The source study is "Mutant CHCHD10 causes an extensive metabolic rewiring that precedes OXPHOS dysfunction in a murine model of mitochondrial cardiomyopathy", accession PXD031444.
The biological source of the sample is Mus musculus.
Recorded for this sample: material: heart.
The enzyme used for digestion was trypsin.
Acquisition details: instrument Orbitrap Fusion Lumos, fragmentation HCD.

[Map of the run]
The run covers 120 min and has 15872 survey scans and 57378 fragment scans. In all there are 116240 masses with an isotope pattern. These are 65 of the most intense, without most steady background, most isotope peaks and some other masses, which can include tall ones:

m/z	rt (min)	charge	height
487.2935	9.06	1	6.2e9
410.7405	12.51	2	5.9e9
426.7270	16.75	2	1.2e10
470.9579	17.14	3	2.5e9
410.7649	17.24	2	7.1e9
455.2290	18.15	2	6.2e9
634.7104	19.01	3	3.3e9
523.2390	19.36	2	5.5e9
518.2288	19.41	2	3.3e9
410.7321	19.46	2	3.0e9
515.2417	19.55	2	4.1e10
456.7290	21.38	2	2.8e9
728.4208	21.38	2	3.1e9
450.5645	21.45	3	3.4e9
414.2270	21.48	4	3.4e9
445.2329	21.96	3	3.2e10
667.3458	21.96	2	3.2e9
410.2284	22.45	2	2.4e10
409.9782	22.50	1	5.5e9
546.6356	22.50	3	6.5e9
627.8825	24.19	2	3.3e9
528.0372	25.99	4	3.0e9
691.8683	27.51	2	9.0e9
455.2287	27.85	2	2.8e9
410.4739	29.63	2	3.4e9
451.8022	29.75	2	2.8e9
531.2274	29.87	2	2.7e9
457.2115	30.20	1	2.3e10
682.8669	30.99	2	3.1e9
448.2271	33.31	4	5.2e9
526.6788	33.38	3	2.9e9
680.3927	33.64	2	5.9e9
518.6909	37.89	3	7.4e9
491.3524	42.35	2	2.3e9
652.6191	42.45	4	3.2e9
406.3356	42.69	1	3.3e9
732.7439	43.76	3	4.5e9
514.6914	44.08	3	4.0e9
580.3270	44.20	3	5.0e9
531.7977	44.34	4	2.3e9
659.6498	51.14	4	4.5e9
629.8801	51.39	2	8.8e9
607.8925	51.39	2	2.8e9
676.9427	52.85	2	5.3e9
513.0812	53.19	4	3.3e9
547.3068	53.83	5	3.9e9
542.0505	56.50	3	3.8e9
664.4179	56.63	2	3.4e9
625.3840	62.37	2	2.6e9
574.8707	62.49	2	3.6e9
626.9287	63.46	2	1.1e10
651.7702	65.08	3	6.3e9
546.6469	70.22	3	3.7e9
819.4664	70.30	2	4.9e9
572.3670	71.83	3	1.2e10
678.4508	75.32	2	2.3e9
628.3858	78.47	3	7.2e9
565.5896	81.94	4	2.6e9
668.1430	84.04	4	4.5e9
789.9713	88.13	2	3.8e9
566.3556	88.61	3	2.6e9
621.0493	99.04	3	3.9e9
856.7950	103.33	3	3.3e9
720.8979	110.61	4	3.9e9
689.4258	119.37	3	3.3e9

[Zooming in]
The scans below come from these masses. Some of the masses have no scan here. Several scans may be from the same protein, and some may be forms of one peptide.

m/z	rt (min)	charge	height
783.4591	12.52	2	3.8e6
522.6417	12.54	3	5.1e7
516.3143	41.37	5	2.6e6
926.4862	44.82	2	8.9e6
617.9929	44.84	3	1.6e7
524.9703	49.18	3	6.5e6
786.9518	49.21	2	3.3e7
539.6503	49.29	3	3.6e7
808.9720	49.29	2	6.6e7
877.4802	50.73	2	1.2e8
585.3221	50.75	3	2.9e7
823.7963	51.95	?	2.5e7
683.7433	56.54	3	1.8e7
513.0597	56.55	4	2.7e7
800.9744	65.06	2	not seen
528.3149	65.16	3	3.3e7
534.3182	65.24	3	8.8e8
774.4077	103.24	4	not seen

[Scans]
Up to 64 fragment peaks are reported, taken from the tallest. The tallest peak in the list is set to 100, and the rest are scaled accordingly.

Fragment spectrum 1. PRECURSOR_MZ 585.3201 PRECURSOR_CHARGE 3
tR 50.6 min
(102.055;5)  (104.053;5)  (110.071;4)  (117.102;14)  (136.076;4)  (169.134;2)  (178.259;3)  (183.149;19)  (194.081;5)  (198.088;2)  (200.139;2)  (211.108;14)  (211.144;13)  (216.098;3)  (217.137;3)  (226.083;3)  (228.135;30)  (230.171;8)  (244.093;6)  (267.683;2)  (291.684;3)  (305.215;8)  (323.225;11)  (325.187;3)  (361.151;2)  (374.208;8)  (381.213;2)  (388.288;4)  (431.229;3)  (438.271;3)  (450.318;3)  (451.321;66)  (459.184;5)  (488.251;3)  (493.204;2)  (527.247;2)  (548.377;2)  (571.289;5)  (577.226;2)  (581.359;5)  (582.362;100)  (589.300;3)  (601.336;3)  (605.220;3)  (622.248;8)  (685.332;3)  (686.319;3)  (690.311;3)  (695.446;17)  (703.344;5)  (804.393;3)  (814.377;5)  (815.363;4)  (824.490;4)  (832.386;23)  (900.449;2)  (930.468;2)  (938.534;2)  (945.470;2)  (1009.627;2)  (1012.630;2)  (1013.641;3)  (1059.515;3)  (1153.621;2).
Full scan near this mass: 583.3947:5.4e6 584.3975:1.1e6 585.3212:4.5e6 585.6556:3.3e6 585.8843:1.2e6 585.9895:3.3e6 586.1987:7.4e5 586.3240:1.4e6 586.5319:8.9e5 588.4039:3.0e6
Putative peptide: VQPIYGGTNEIMK(tmtpro) (confident, 99%)
Source protein: Long-chain specific acyl-CoA dehydrogenase, mitochondrial (Acadl, P51174)
Identified fragments:
* 582.362 = y2+
* 451.321 = y1+
* 228.135 = b2+
* 183.149 = int PI-CO
* 695.446 = y3+
* 211.108 = b2-NH3+
* 211.144 = int PI
* 374.208 = int PIY
* 305.215 = tag ion
* 244.093 = int NE
* 104.053 = immonium M
* 102.055 = immonium E
* 824.490 = y4+
* 136.076 = immonium Y
* 226.083 = int NE-H2O
* 1059.515 = b10+
* 438.271 = b4+
* 589.300 = int PIYGGT
* 325.187 = b3+
* 431.229 = int PIYG
* 601.336 = b5+
* 216.098 = int TN
* 291.684 = y2++
* 488.251 = int PIYGG
* 200.139 = a2+
* 1153.621 = y8+
* 930.468 = b9+
* 938.534 = y5+
* 198.088 = int TN-H2O

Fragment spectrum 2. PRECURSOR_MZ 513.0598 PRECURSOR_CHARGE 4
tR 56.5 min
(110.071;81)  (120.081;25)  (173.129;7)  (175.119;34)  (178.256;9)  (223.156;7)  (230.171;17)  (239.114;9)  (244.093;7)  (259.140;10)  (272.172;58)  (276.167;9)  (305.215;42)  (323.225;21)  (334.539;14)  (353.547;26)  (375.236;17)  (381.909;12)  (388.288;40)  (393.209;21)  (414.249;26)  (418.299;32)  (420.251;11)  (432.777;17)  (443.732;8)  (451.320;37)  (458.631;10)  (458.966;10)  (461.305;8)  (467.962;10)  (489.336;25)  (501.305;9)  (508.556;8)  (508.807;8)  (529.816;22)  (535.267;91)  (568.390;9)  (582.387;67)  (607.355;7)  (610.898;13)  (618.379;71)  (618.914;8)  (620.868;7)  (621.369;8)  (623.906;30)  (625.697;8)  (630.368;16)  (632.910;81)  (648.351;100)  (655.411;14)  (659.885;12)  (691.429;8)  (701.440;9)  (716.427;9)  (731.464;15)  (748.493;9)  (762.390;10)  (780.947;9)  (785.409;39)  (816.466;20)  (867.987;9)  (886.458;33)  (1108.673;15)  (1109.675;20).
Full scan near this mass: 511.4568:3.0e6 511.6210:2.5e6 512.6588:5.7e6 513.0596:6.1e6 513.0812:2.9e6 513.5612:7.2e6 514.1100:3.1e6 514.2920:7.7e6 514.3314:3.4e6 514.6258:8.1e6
Putative peptide: (tmtpro)-LAELK(tmtpro)THIC(cam)VTR (confident, 99%)
Source protein: Long-chain specific acyl-CoA dehydrogenase, mitochondrial (Acadl, P51174)
Identified fragments:
* 648.351 = y5+
* 535.267 = y4+
* 632.910 = b6++
* 110.071 = immonium H
* 618.379 = b3+
* 582.387 = b5++
* 305.215 = tag ion
* 785.409 = y6+
* 175.119 = y1+
* 886.458 = y7+
* 418.299 = b1+
* 623.906 = b6-H2O++
* 489.336 = b2+
* 393.209 = y6++
* 816.466 = y11++
* 375.236 = y3+
* 731.464 = b4+
* 659.885 = y8++
* 259.140 = y2-NH3+
* 467.962 = b7+++
* 780.947 = y10++
* 239.114 = int TH
* 276.167 = y2+
* 701.440 = b7++
* 716.427 = y9++
* 508.556 = parent-H2O++++
* 443.732 = y7++
* 508.807 = parent-NH3++++

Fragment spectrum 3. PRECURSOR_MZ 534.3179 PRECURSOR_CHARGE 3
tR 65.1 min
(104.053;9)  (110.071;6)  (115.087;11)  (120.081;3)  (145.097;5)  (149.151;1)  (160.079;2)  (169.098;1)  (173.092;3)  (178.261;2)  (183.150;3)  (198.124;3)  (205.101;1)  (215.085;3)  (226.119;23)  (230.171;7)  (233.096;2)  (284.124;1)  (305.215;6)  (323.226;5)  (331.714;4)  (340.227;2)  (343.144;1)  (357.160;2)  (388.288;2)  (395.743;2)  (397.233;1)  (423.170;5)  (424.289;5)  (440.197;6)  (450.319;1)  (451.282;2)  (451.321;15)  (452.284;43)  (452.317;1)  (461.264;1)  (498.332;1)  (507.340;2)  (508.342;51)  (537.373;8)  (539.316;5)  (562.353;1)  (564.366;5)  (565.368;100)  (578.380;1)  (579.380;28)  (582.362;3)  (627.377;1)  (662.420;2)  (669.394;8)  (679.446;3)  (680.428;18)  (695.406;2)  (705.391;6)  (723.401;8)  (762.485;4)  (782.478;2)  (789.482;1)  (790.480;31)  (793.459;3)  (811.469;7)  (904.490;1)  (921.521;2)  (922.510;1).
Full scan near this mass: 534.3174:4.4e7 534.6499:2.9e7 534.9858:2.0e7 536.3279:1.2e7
Putative peptide: (tmtpro)-FIPQMTAGK(tmtpro) (confident, 99%)
Source protein: Long-chain specific acyl-CoA dehydrogenase, mitochondrial (Acadl, P51174)
Identified fragments:
* 565.368 = b2+
* 508.342 = y2+
* 452.284 = b1+
* 790.480 = b4+
* 579.380 = y3+
* 226.119 = int PQ
* 680.428 = y4+
* 451.321 = y1+
* 104.053 = immonium M
* 537.373 = a2+
* 811.469 = y5+
* 305.215 = tag ion
* 424.289 = a1+
* 145.097 = int TA-CO
* 762.485 = a4+
* 331.714 = y4-H2O++
* 120.081 = immonium F
* 215.085 = int MT-H2O
* 173.092 = int TA
* 198.124 = int PQ-CO
* 793.459 = y5-H2O+
* 662.420 = b3+
* 921.521 = b5+
* 357.160 = int PQM
* 233.096 = int MT
* 205.101 = int MT-CO
* 562.353 = y3-NH3+
* 397.233 = y5-H2O++
* 904.490 = b5-NH3+
* 461.264 = y6-H2O++

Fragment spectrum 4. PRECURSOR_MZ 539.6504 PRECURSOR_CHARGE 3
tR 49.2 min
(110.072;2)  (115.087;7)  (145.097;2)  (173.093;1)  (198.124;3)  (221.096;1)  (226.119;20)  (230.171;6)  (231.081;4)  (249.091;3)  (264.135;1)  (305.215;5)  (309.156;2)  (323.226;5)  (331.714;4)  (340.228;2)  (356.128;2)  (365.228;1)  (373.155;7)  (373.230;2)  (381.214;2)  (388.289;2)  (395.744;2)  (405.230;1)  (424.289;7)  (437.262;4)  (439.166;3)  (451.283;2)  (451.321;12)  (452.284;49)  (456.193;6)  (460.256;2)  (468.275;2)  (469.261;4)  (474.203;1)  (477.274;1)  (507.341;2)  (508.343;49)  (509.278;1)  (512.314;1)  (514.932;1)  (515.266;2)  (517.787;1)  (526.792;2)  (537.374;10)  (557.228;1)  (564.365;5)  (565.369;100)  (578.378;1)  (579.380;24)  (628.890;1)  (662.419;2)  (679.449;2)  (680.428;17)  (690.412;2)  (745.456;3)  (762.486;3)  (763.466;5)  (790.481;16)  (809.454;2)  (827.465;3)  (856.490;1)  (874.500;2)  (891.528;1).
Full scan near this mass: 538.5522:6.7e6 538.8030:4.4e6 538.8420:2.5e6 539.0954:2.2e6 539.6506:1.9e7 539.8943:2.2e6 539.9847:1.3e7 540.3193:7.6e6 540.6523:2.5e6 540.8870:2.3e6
Against scan 3, the neutral mass is about 16.00 Da heavier. The peaks in common include that scan's b1+, b2+, b3+, b4+, y1+, y2+, y3+ and y4+. Shifted by that mass: scan 3's y5+ to 827.465.
Putative peptide: (tmtpro)-FIPQM(ox)TAGK(tmtpro) (confident, 99%)
Source protein: Long-chain specific acyl-CoA dehydrogenase, mitochondrial (Acadl, P51174)
Identified fragments:
* 565.369 = b2+
* 452.284 = b1+
* 508.343 = y2+
* 579.380 = y3+
* 226.119 = int PQ
* 680.428 = y4+
* 790.481 = b4+
* 451.321 = y1+
* 537.374 = a2+
* 373.155 = int PQM(ox)
* 424.289 = a1+
* 305.215 = tag ion
* 763.466 = y5-CH4SO+
* 469.261 = y6-H2O++
* 331.714 = y4-H2O++
* 231.081 = int M(ox)T-H2O
* 249.091 = int M(ox)T
* 762.486 = a4+
* 827.465 = y5+
* 198.124 = int PQ-CO
* 662.419 = b3+
* 809.454 = y5-H2O+
* 145.097 = int TA-CO
* 526.792 = y7++
* 474.203 = int PQM(ox)T
* 405.230 = y5-H2O++
* 221.096 = int M(ox)T-CO
* 173.093 = int TA
* 891.528 = y6-CH4SO+
* 517.787 = y7-H2O++

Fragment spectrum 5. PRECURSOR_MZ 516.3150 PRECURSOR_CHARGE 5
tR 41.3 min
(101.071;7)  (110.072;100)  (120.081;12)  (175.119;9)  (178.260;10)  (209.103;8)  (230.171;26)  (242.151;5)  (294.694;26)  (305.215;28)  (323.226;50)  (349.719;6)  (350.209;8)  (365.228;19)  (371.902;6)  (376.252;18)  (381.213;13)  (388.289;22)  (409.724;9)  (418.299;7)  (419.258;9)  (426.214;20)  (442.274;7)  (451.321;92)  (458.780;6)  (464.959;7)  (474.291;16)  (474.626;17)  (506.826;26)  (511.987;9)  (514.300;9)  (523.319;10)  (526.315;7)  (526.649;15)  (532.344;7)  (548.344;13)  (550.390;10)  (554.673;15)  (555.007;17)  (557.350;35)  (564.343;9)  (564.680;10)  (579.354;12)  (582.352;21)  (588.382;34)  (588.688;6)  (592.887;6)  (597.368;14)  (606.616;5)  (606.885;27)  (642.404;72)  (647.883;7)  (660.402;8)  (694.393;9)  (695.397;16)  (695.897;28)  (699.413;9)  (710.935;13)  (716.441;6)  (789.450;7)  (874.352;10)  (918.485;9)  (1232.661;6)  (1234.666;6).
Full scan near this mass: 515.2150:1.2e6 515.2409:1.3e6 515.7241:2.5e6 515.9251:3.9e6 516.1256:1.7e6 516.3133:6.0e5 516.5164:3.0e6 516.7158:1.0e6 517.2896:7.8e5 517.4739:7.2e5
Putative peptide: (tmtpro)-AFGK(tmtpro)TVAHIQTVQHK(tmtpro) (confident, 99%)
Source protein: Long-chain specific acyl-CoA dehydrogenase, mitochondrial (Acadl, P51174)
Identified fragments:
* 110.072 = immonium H
* 451.321 = y1+
* 642.404 = b7++
* 557.350 = b5++
* 588.382 = y2+
* 305.215 = tag ion
* 606.885 = b6++
* 294.694 = y2++
* 506.826 = b4++
* 376.252 = b1+
* 474.626 = b8+++ 13C
* 555.007 = b10+++ 13C
* 474.291 = b8+++
* 554.673 = b10+++
* 548.344 = b5-H2O++
* 710.935 = b8++
* 120.081 = immonium F
* 579.354 = y7++
* 523.319 = b2+
* 514.300 = y6-NH3++
* 699.413 = y3-NH3+
* 511.987 = b9+++
* 350.209 = y3-NH3++
* 209.103 = int AH
* 647.883 = y8++
* 101.071 = immonium Q
* 716.441 = y3+
* 458.780 = y5++
* 242.151 = int IQ

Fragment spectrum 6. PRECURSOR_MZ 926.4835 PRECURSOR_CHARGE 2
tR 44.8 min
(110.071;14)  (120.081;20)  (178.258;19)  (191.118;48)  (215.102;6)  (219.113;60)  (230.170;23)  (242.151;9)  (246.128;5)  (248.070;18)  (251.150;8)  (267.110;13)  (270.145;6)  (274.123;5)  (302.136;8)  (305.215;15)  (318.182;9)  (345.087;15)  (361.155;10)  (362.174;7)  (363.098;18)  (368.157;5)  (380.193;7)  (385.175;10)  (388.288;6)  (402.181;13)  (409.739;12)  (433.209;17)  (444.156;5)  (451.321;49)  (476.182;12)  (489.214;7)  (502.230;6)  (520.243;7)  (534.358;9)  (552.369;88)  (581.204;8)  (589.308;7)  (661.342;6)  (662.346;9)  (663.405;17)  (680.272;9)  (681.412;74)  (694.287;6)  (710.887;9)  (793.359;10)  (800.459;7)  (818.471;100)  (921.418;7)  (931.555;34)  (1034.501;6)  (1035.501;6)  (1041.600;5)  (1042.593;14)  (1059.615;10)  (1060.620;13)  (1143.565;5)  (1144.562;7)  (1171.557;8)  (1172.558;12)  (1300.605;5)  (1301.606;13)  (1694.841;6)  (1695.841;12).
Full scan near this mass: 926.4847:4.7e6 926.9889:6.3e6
Putative peptide: AFVDSC(cam)LQLHETK(tmtpro) (confident, 99%)
Source protein: Long-chain specific acyl-CoA dehydrogenase, mitochondrial (Acadl, P51174)
Identified fragments:
* 818.471 = y4+
* 552.369 = y2+
* 681.412 = y3+
* 219.113 = b2+
* 451.321 = y1+
* 191.118 = a2+
* 931.555 = y5+
* 120.081 = immonium F
* 248.070 = int SC(cam)
* 363.098 = int DSC(cam)
* 433.209 = b4+
* 663.405 = y3-H2O+
* 345.087 = int DSC(cam)-H2O
* 305.215 = tag ion
* 1042.593 = y6-NH3+
* 110.071 = immonium H
* 267.110 = int HE
* 1060.620 = y6+ 13C
* 402.181 = int C(cam)LQ
* 476.182 = int DSC(cam)L
* 1059.615 = y6+
* 793.359 = b7+
* 361.155 = int SC(cam)L
* 680.272 = b6+
* 242.151 = int LQ
* 318.182 = b3+
* 534.358 = y2-H2O+
* 251.150 = int LH
* 302.136 = int VDS
* 1171.557 = b10+
* 520.243 = b5+
* 362.174 = int FVD
* 489.214 = int SC(cam)LQ
* 921.418 = b8+
* 800.459 = y4-H2O+
* 1144.562 = a10+ 13C
* 380.193 = int LHE
* 1035.501 = b9+ 13C
* 502.230 = b5-H2O+
* 1034.501 = b9+
* 215.102 = int VD
* 1300.605 = b11+
* 368.157 = int HET
* 1143.565 = a10+
* 274.123 = int C(cam)L
* 246.128 = int C(cam)L-CO
* 1041.600 = y6-H2O+

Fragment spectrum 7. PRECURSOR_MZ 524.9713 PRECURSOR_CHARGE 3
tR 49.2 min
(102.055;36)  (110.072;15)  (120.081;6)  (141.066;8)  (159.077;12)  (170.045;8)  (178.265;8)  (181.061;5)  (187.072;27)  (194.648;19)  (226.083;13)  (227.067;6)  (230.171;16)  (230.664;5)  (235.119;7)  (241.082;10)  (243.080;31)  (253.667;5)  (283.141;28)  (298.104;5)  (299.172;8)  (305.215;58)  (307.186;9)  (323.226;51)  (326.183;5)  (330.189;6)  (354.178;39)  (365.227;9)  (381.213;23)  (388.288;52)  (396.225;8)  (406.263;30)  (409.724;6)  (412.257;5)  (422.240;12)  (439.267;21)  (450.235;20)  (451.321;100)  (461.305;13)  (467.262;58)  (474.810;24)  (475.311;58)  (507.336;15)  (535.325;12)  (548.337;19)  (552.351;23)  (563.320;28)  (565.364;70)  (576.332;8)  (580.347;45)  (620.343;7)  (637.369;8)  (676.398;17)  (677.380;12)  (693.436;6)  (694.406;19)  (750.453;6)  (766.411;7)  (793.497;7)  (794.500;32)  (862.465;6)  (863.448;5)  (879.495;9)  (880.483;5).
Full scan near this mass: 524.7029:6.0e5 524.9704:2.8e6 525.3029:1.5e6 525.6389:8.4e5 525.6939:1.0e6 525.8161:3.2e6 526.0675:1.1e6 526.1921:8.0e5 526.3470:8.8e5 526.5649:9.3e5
Putative peptide: LPANALLGEENK(tmtpro) (confident, 99%)
Source protein: Long-chain specific acyl-CoA dehydrogenase, mitochondrial (Acadl, P51174)
Identified fragments:
* 451.321 = y1+
* 565.364 = y2+
* 467.262 = b5+
* 305.215 = tag ion
* 580.347 = b6+
* 354.178 = int PANA
* 102.055 = immonium E
* 283.141 = int PAN
* 563.320 = b6-NH3+
* 552.351 = a6+
* 439.267 = a5+
* 450.235 = b5-NH3+
* 694.406 = y3+
* 548.337 = y2-NH3+
* 676.398 = b7-NH3+
* 677.380 = y3-NH3+
* 879.495 = b9+
* 299.172 = int NAL
* 396.225 = b4+
* 750.453 = b8+
* 693.436 = b7+
* 862.465 = b9-NH3+
* 412.257 = int NALL
* 863.448 = y5-NH3+

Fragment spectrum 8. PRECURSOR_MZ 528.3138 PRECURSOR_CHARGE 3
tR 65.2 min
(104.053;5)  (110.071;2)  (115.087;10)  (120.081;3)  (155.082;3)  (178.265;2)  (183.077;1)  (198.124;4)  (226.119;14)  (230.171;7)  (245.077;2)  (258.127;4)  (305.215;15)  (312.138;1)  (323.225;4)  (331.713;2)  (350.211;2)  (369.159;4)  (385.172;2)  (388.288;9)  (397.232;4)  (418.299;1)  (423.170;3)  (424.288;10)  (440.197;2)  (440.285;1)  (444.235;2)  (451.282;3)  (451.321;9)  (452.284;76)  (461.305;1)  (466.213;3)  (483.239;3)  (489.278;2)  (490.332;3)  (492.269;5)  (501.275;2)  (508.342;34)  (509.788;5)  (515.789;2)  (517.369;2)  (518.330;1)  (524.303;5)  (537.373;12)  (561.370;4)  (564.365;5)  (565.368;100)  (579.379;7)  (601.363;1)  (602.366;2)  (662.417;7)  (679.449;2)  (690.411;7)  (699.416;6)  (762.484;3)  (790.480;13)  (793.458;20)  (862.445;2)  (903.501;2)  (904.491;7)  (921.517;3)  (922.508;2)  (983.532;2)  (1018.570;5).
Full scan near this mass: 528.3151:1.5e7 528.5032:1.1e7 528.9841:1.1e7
Relative to scan 3, this peptide measures about 18.01 Da lighter. The peaks in common include scan 3's b1+, b2+, b3+, b4+, b5+, y1+, y2+ and y3+. Shifted by that mass: scan 3's y5+ to 793.458.
Putative peptide: (tmtpro)-FIPQMT(-h2o)AGK(tmtpro) (probable, 90%)
Source protein: Long-chain specific acyl-CoA dehydrogenase, mitochondrial (Acadl, P51174)
Identified fragments:
* 565.368 = b2+
* 452.284 = b1+
* 508.342 = y2+
* 793.458 = y5+
* 305.215 = tag ion
* 226.119 = int PQ
* 790.480 = b4+
* 537.373 = a2+
* 424.288 = a1+
* 451.321 = y1+
* 904.491 = b5-NH3+
* 662.417 = b3+
* 579.379 = y3+
* 1018.570 = y7+
* 104.053 = immonium M
* 509.788 = y7++
* 397.232 = y5++
* 198.124 = int PQ-CO
* 561.370 = y3-H2O+
* 155.082 = int T(-h2o)A
* 762.484 = a4+
* 921.517 = b5+
* 490.332 = y2-H2O+
* 120.081 = immonium F
* 331.713 = y4++
* 440.197 = int PQMT(-h2o)
* 501.275 = y7-NH3++
* 903.501 = b5-H2O+

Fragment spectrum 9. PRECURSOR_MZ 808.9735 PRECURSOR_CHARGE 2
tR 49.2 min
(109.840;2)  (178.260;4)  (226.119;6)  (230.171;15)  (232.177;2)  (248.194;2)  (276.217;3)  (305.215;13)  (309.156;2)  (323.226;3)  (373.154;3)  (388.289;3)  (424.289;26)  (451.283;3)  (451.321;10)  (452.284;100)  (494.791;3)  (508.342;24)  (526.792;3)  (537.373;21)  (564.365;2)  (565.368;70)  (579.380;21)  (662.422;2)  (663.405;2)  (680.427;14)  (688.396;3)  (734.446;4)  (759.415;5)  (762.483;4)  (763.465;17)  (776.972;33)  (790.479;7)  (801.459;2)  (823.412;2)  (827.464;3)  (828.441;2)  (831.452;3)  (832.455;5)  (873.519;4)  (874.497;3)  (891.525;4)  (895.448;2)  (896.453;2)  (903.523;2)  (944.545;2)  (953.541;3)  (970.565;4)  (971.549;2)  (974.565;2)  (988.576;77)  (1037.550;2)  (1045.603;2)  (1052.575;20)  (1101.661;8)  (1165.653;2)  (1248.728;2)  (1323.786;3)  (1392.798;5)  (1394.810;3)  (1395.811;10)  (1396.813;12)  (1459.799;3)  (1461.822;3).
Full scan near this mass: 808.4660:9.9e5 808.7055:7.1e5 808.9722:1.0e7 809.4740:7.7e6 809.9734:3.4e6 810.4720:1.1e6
Same neutral mass as scan 4, at another charge and at about the same time. The peaks in common include that scan's b3+, b4+, y1+, y2+, y3+, y4+, y5+ and y7++.
Putative peptide: (tmtpro)-FIPQM(ox)TAGK(tmtpro) (confident, 99%)
Source protein: Long-chain specific acyl-CoA dehydrogenase, mitochondrial (Acadl, P51174)
Identified fragments:
* 452.284 = b1+
* 988.576 = y7-CH4SO+
* 565.368 = b2+
* 776.972 = parent-CH4SO++
* 424.289 = a1+
* 508.342 = y2+
* 537.373 = a2+
* 579.380 = y3+
* 1052.575 = y7+
* 763.465 = y5-CH4SO+
* 680.427 = y4+
* 305.215 = tag ion
* 451.321 = y1+
* 1101.661 = y8-CH4SO+
* 790.479 = b4+
* 226.119 = int PQ
* 891.525 = y6-CH4SO+
* 762.483 = a4+
* 873.519 = b5-CH4SO+
* 526.792 = y7++
* 827.464 = y5+
* 494.791 = y7-CH4SO++
* 373.154 = int PQM(ox)
* 1165.653 = y8+
* 663.405 = y4-NH3+
* 1045.603 = b7-CH4SO+
* 662.422 = b3+
* 974.565 = b6-CH4SO+

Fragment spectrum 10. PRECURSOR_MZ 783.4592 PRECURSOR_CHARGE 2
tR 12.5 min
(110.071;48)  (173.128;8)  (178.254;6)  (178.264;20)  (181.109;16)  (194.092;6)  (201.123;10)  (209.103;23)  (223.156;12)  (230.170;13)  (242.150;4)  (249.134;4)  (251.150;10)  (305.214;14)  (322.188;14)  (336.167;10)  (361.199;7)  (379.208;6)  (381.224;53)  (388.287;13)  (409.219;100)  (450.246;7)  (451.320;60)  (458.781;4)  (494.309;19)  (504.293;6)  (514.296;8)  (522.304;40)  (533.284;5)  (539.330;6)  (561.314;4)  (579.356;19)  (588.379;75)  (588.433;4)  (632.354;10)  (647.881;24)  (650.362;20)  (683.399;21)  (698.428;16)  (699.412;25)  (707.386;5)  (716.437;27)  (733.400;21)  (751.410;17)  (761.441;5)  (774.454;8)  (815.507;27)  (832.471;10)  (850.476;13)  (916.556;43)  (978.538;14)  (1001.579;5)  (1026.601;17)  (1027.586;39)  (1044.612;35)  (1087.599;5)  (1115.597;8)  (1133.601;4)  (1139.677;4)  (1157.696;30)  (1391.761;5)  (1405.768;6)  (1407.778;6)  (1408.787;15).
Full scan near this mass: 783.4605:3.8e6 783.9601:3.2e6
Relative to scan 5, this peptide measures about 1011.63 Da lighter. The peaks in common include scan 5's y1+, y2+, y3+, y5++, y7++ and y8++.
Putative peptide: TVAHIQTVQHK(tmtpro) (confident, 99%)
Source protein: Long-chain specific acyl-CoA dehydrogenase, mitochondrial (Acadl, P51174)
Identified fragments:
* 409.219 = b4+
* 588.379 = y2+
* 451.320 = y1+
* 381.224 = a4+
* 110.071 = immonium H
* 916.556 = y5+
* 522.304 = b5+
* 1027.586 = y6-NH3+
* 1044.612 = y6+
* 1157.696 = y7+
* 716.437 = y3+
* 815.507 = y4+
* 699.412 = y3-NH3+
* 647.881 = y8++
* 209.103 = int AH
* 733.400 = b7-H2O+
* 683.399 = y9++
* 650.362 = b6+
* 579.356 = y7++
* 494.309 = a5+
* 1026.601 = y6-H2O+
* 751.410 = b7+
* 181.109 = int AH-CO
* 698.428 = y3-H2O+
* 978.538 = b9+
* 305.214 = tag ion
* 322.188 = int AHI
* 850.476 = b8+
* 223.156 = int HI-CO
* 201.123 = b2+
* 251.150 = int HI
* 632.354 = b6-H2O+
* 832.471 = b8-H2O+
* 774.454 = parent-H2O++
* 1115.597 = b10+
* 173.128 = a2+
* 514.296 = y6-NH3++
* 450.246 = int AHIQ
* 504.293 = b5-H2O+
* 379.208 = int HIQ
* 1087.599 = a10+
* 458.781 = y5++
* 1139.677 = y7-H2O+
* 242.150 = int IQ

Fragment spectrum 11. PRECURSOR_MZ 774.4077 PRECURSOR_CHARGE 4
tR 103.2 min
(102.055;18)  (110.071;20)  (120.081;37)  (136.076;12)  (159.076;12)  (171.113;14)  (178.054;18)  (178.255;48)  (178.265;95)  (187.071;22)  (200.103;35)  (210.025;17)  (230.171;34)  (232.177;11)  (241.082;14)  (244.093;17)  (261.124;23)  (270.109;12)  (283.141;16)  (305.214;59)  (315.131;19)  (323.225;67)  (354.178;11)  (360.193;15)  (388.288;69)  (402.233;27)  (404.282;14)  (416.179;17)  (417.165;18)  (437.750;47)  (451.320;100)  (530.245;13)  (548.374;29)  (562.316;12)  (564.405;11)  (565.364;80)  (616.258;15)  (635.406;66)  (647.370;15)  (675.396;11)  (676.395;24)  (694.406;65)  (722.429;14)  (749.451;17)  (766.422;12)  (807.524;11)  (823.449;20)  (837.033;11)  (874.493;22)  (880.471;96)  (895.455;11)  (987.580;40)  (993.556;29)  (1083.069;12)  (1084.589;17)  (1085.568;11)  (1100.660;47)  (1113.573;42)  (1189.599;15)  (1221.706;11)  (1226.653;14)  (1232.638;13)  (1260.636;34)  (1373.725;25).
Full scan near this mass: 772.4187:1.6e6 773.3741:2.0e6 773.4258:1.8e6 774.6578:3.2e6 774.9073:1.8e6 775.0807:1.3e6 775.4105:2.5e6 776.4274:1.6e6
Compared with scan 7, this peptide measures about 1521.71 Da heavier. The peaks in common include scan 7's y1+, y2+ and y3+.
Putative peptide: AQDTAELFFEDVRLPANALLGEENK(tmtpro) (probable, 90%)
Source protein: Long-chain specific acyl-CoA dehydrogenase, mitochondrial (Acadl, P51174)
Identified fragments:
* 451.320 = y1+
* 880.471 = y5+
* 565.364 = y2+
* 694.406 = y3+
* 305.214 = tag ion
* 120.081 = immonium F
* 200.103 = b2+
* 993.556 = y6+
* 676.395 = y3-H2O+
* 823.449 = y4+
* 315.131 = b3+
* 417.165 = int DTAE
* 102.055 = immonium E
* 416.179 = b4+
* 283.141 = int PAN
* 616.258 = b6+
* 354.178 = int PANA

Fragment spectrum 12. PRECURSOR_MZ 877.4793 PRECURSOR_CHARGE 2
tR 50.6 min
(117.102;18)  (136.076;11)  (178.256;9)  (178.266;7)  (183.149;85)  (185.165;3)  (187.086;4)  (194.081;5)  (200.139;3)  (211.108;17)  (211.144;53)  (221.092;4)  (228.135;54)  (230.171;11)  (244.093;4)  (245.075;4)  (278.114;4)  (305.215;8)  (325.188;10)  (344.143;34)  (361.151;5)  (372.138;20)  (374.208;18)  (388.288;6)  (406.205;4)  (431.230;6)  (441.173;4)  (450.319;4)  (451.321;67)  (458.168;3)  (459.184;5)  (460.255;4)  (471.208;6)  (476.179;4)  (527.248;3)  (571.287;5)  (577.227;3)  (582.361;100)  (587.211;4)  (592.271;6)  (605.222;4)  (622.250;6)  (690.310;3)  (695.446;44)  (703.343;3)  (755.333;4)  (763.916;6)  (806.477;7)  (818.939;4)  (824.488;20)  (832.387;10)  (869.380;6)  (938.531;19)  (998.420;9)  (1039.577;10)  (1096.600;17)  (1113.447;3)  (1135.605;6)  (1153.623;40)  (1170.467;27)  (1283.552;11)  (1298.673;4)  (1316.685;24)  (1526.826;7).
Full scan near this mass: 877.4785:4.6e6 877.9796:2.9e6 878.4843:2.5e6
The same neutral mass as scan 1, at another charge and at about the same time. The peaks in common include scan 1's b2+, b3+, y1+, y2+, y3+, y4+, y5+ and y8+.
Putative peptide: VQPIYGGTNEIMK(tmtpro) (confident, 99%)
Source protein: Long-chain specific acyl-CoA dehydrogenase, mitochondrial (Acadl, P51174)
Identified fragments:
* 582.361 = y2+
* 183.149 = int PI-CO
* 451.321 = y1+
* 228.135 = b2+
* 211.144 = int PI
* 695.446 = y3+
* 1153.623 = y8+
* 1316.685 = y9+
* 824.488 = y4+
* 938.531 = y5+
* 374.208 = int PIY
* 1096.600 = y7+
* 211.108 = b2-NH3+
* 136.076 = immonium Y
* 1039.577 = y6+
* 325.188 = b3+
* 305.215 = tag ion
* 1526.826 = y11+
* 806.477 = y4-H2O+
* 1135.605 = y8-H2O+
* 431.230 = int PIYG
* 763.916 = y11++
* 1298.673 = y9-H2O+
* 244.093 = int NE
* 278.114 = int YGG
* 818.939 = y12-H2O++
* 221.092 = int YG
* 200.139 = a2+

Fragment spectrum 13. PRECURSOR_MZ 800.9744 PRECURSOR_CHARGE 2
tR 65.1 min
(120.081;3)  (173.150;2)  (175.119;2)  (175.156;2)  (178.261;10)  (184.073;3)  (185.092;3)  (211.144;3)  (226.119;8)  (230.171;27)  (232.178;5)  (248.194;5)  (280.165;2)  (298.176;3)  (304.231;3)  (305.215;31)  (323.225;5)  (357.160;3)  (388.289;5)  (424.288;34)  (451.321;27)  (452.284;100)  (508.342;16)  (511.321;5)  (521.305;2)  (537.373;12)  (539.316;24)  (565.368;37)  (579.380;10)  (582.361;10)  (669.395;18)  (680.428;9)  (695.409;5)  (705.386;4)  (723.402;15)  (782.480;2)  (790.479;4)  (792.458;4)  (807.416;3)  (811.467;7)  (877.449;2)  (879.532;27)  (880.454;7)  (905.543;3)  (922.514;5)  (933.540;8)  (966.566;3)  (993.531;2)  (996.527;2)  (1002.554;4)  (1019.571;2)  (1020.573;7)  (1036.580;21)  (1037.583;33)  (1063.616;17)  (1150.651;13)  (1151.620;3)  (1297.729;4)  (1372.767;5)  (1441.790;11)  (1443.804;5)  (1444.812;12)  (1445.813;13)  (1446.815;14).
Same neutral mass as scan 3, in a different charge state and at about the same time. Recurring here: that scan's b1+, b2+, b4+, y1+, y2+, y3+, y4+ and y5+.
Putative peptide: (tmtpro)-FIPQMTAGK(tmtpro) (confident, 99%)
Source protein: Long-chain specific acyl-CoA dehydrogenase, mitochondrial (Acadl, P51174)
Identified fragments:
* 452.284 = b1+
* 565.368 = b2+
* 424.288 = a1+
* 305.215 = tag ion
* 451.321 = y1+
* 1036.580 = y7+
* 508.342 = y2+
* 537.373 = a2+
* 579.380 = y3+
* 680.428 = y4+
* 226.119 = int PQ
* 811.467 = y5+
* 790.479 = b4+
* 792.458 = parent-NH3++
* 120.081 = immonium F
* 211.144 = int IP
* 357.160 = int PQM

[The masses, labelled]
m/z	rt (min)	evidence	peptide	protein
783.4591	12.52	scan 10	TVAHIQTVQHK(tmtpro)	Acadl
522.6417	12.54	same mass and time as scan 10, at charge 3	TVAHIQTVQHK(tmtpro)	Acadl
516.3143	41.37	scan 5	(tmtpro)-AFGK(tmtpro)TVAHIQTVQHK(tmtpro)	Acadl
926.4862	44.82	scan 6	AFVDSC(cam)LQLHETK(tmtpro)	Acadl
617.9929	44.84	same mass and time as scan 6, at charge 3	AFVDSC(cam)LQLHETK(tmtpro)	Acadl
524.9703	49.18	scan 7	LPANALLGEENK(tmtpro)	Acadl
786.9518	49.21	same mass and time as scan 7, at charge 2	LPANALLGEENK(tmtpro)	Acadl
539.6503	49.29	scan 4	(tmtpro)-FIPQM(ox)TAGK(tmtpro)	Acadl
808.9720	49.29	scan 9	(tmtpro)-FIPQM(ox)TAGK(tmtpro)	Acadl
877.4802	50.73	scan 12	VQPIYGGTNEIMK(tmtpro)	Acadl
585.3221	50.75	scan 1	VQPIYGGTNEIMK(tmtpro)	Acadl
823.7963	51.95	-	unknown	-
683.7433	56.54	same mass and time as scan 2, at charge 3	(tmtpro)-LAELK(tmtpro)THIC(cam)VTR	Acadl
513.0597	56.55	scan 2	(tmtpro)-LAELK(tmtpro)THIC(cam)VTR	Acadl
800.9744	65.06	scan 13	(tmtpro)-FIPQMTAGK(tmtpro)	Acadl
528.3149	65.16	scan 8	(tmtpro)-FIPQMT(-h2o)AGK(tmtpro)	Acadl
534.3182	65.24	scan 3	(tmtpro)-FIPQMTAGK(tmtpro)	Acadl
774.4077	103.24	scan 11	AQDTAELFFEDVRLPANALLGEENK(tmtpro)	Acadl

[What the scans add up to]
- Scans 1, 2, 3, 4, 5, 6, 7, 8, 9, 10, 11, 12 and 13: 8 peptides of Long-chain specific acyl-CoA dehydrogenase, mitochondrial (Acadl, P51174). These scans cover residues 157-165, 255-279, 319-358 and 407-419 of its 430 residues.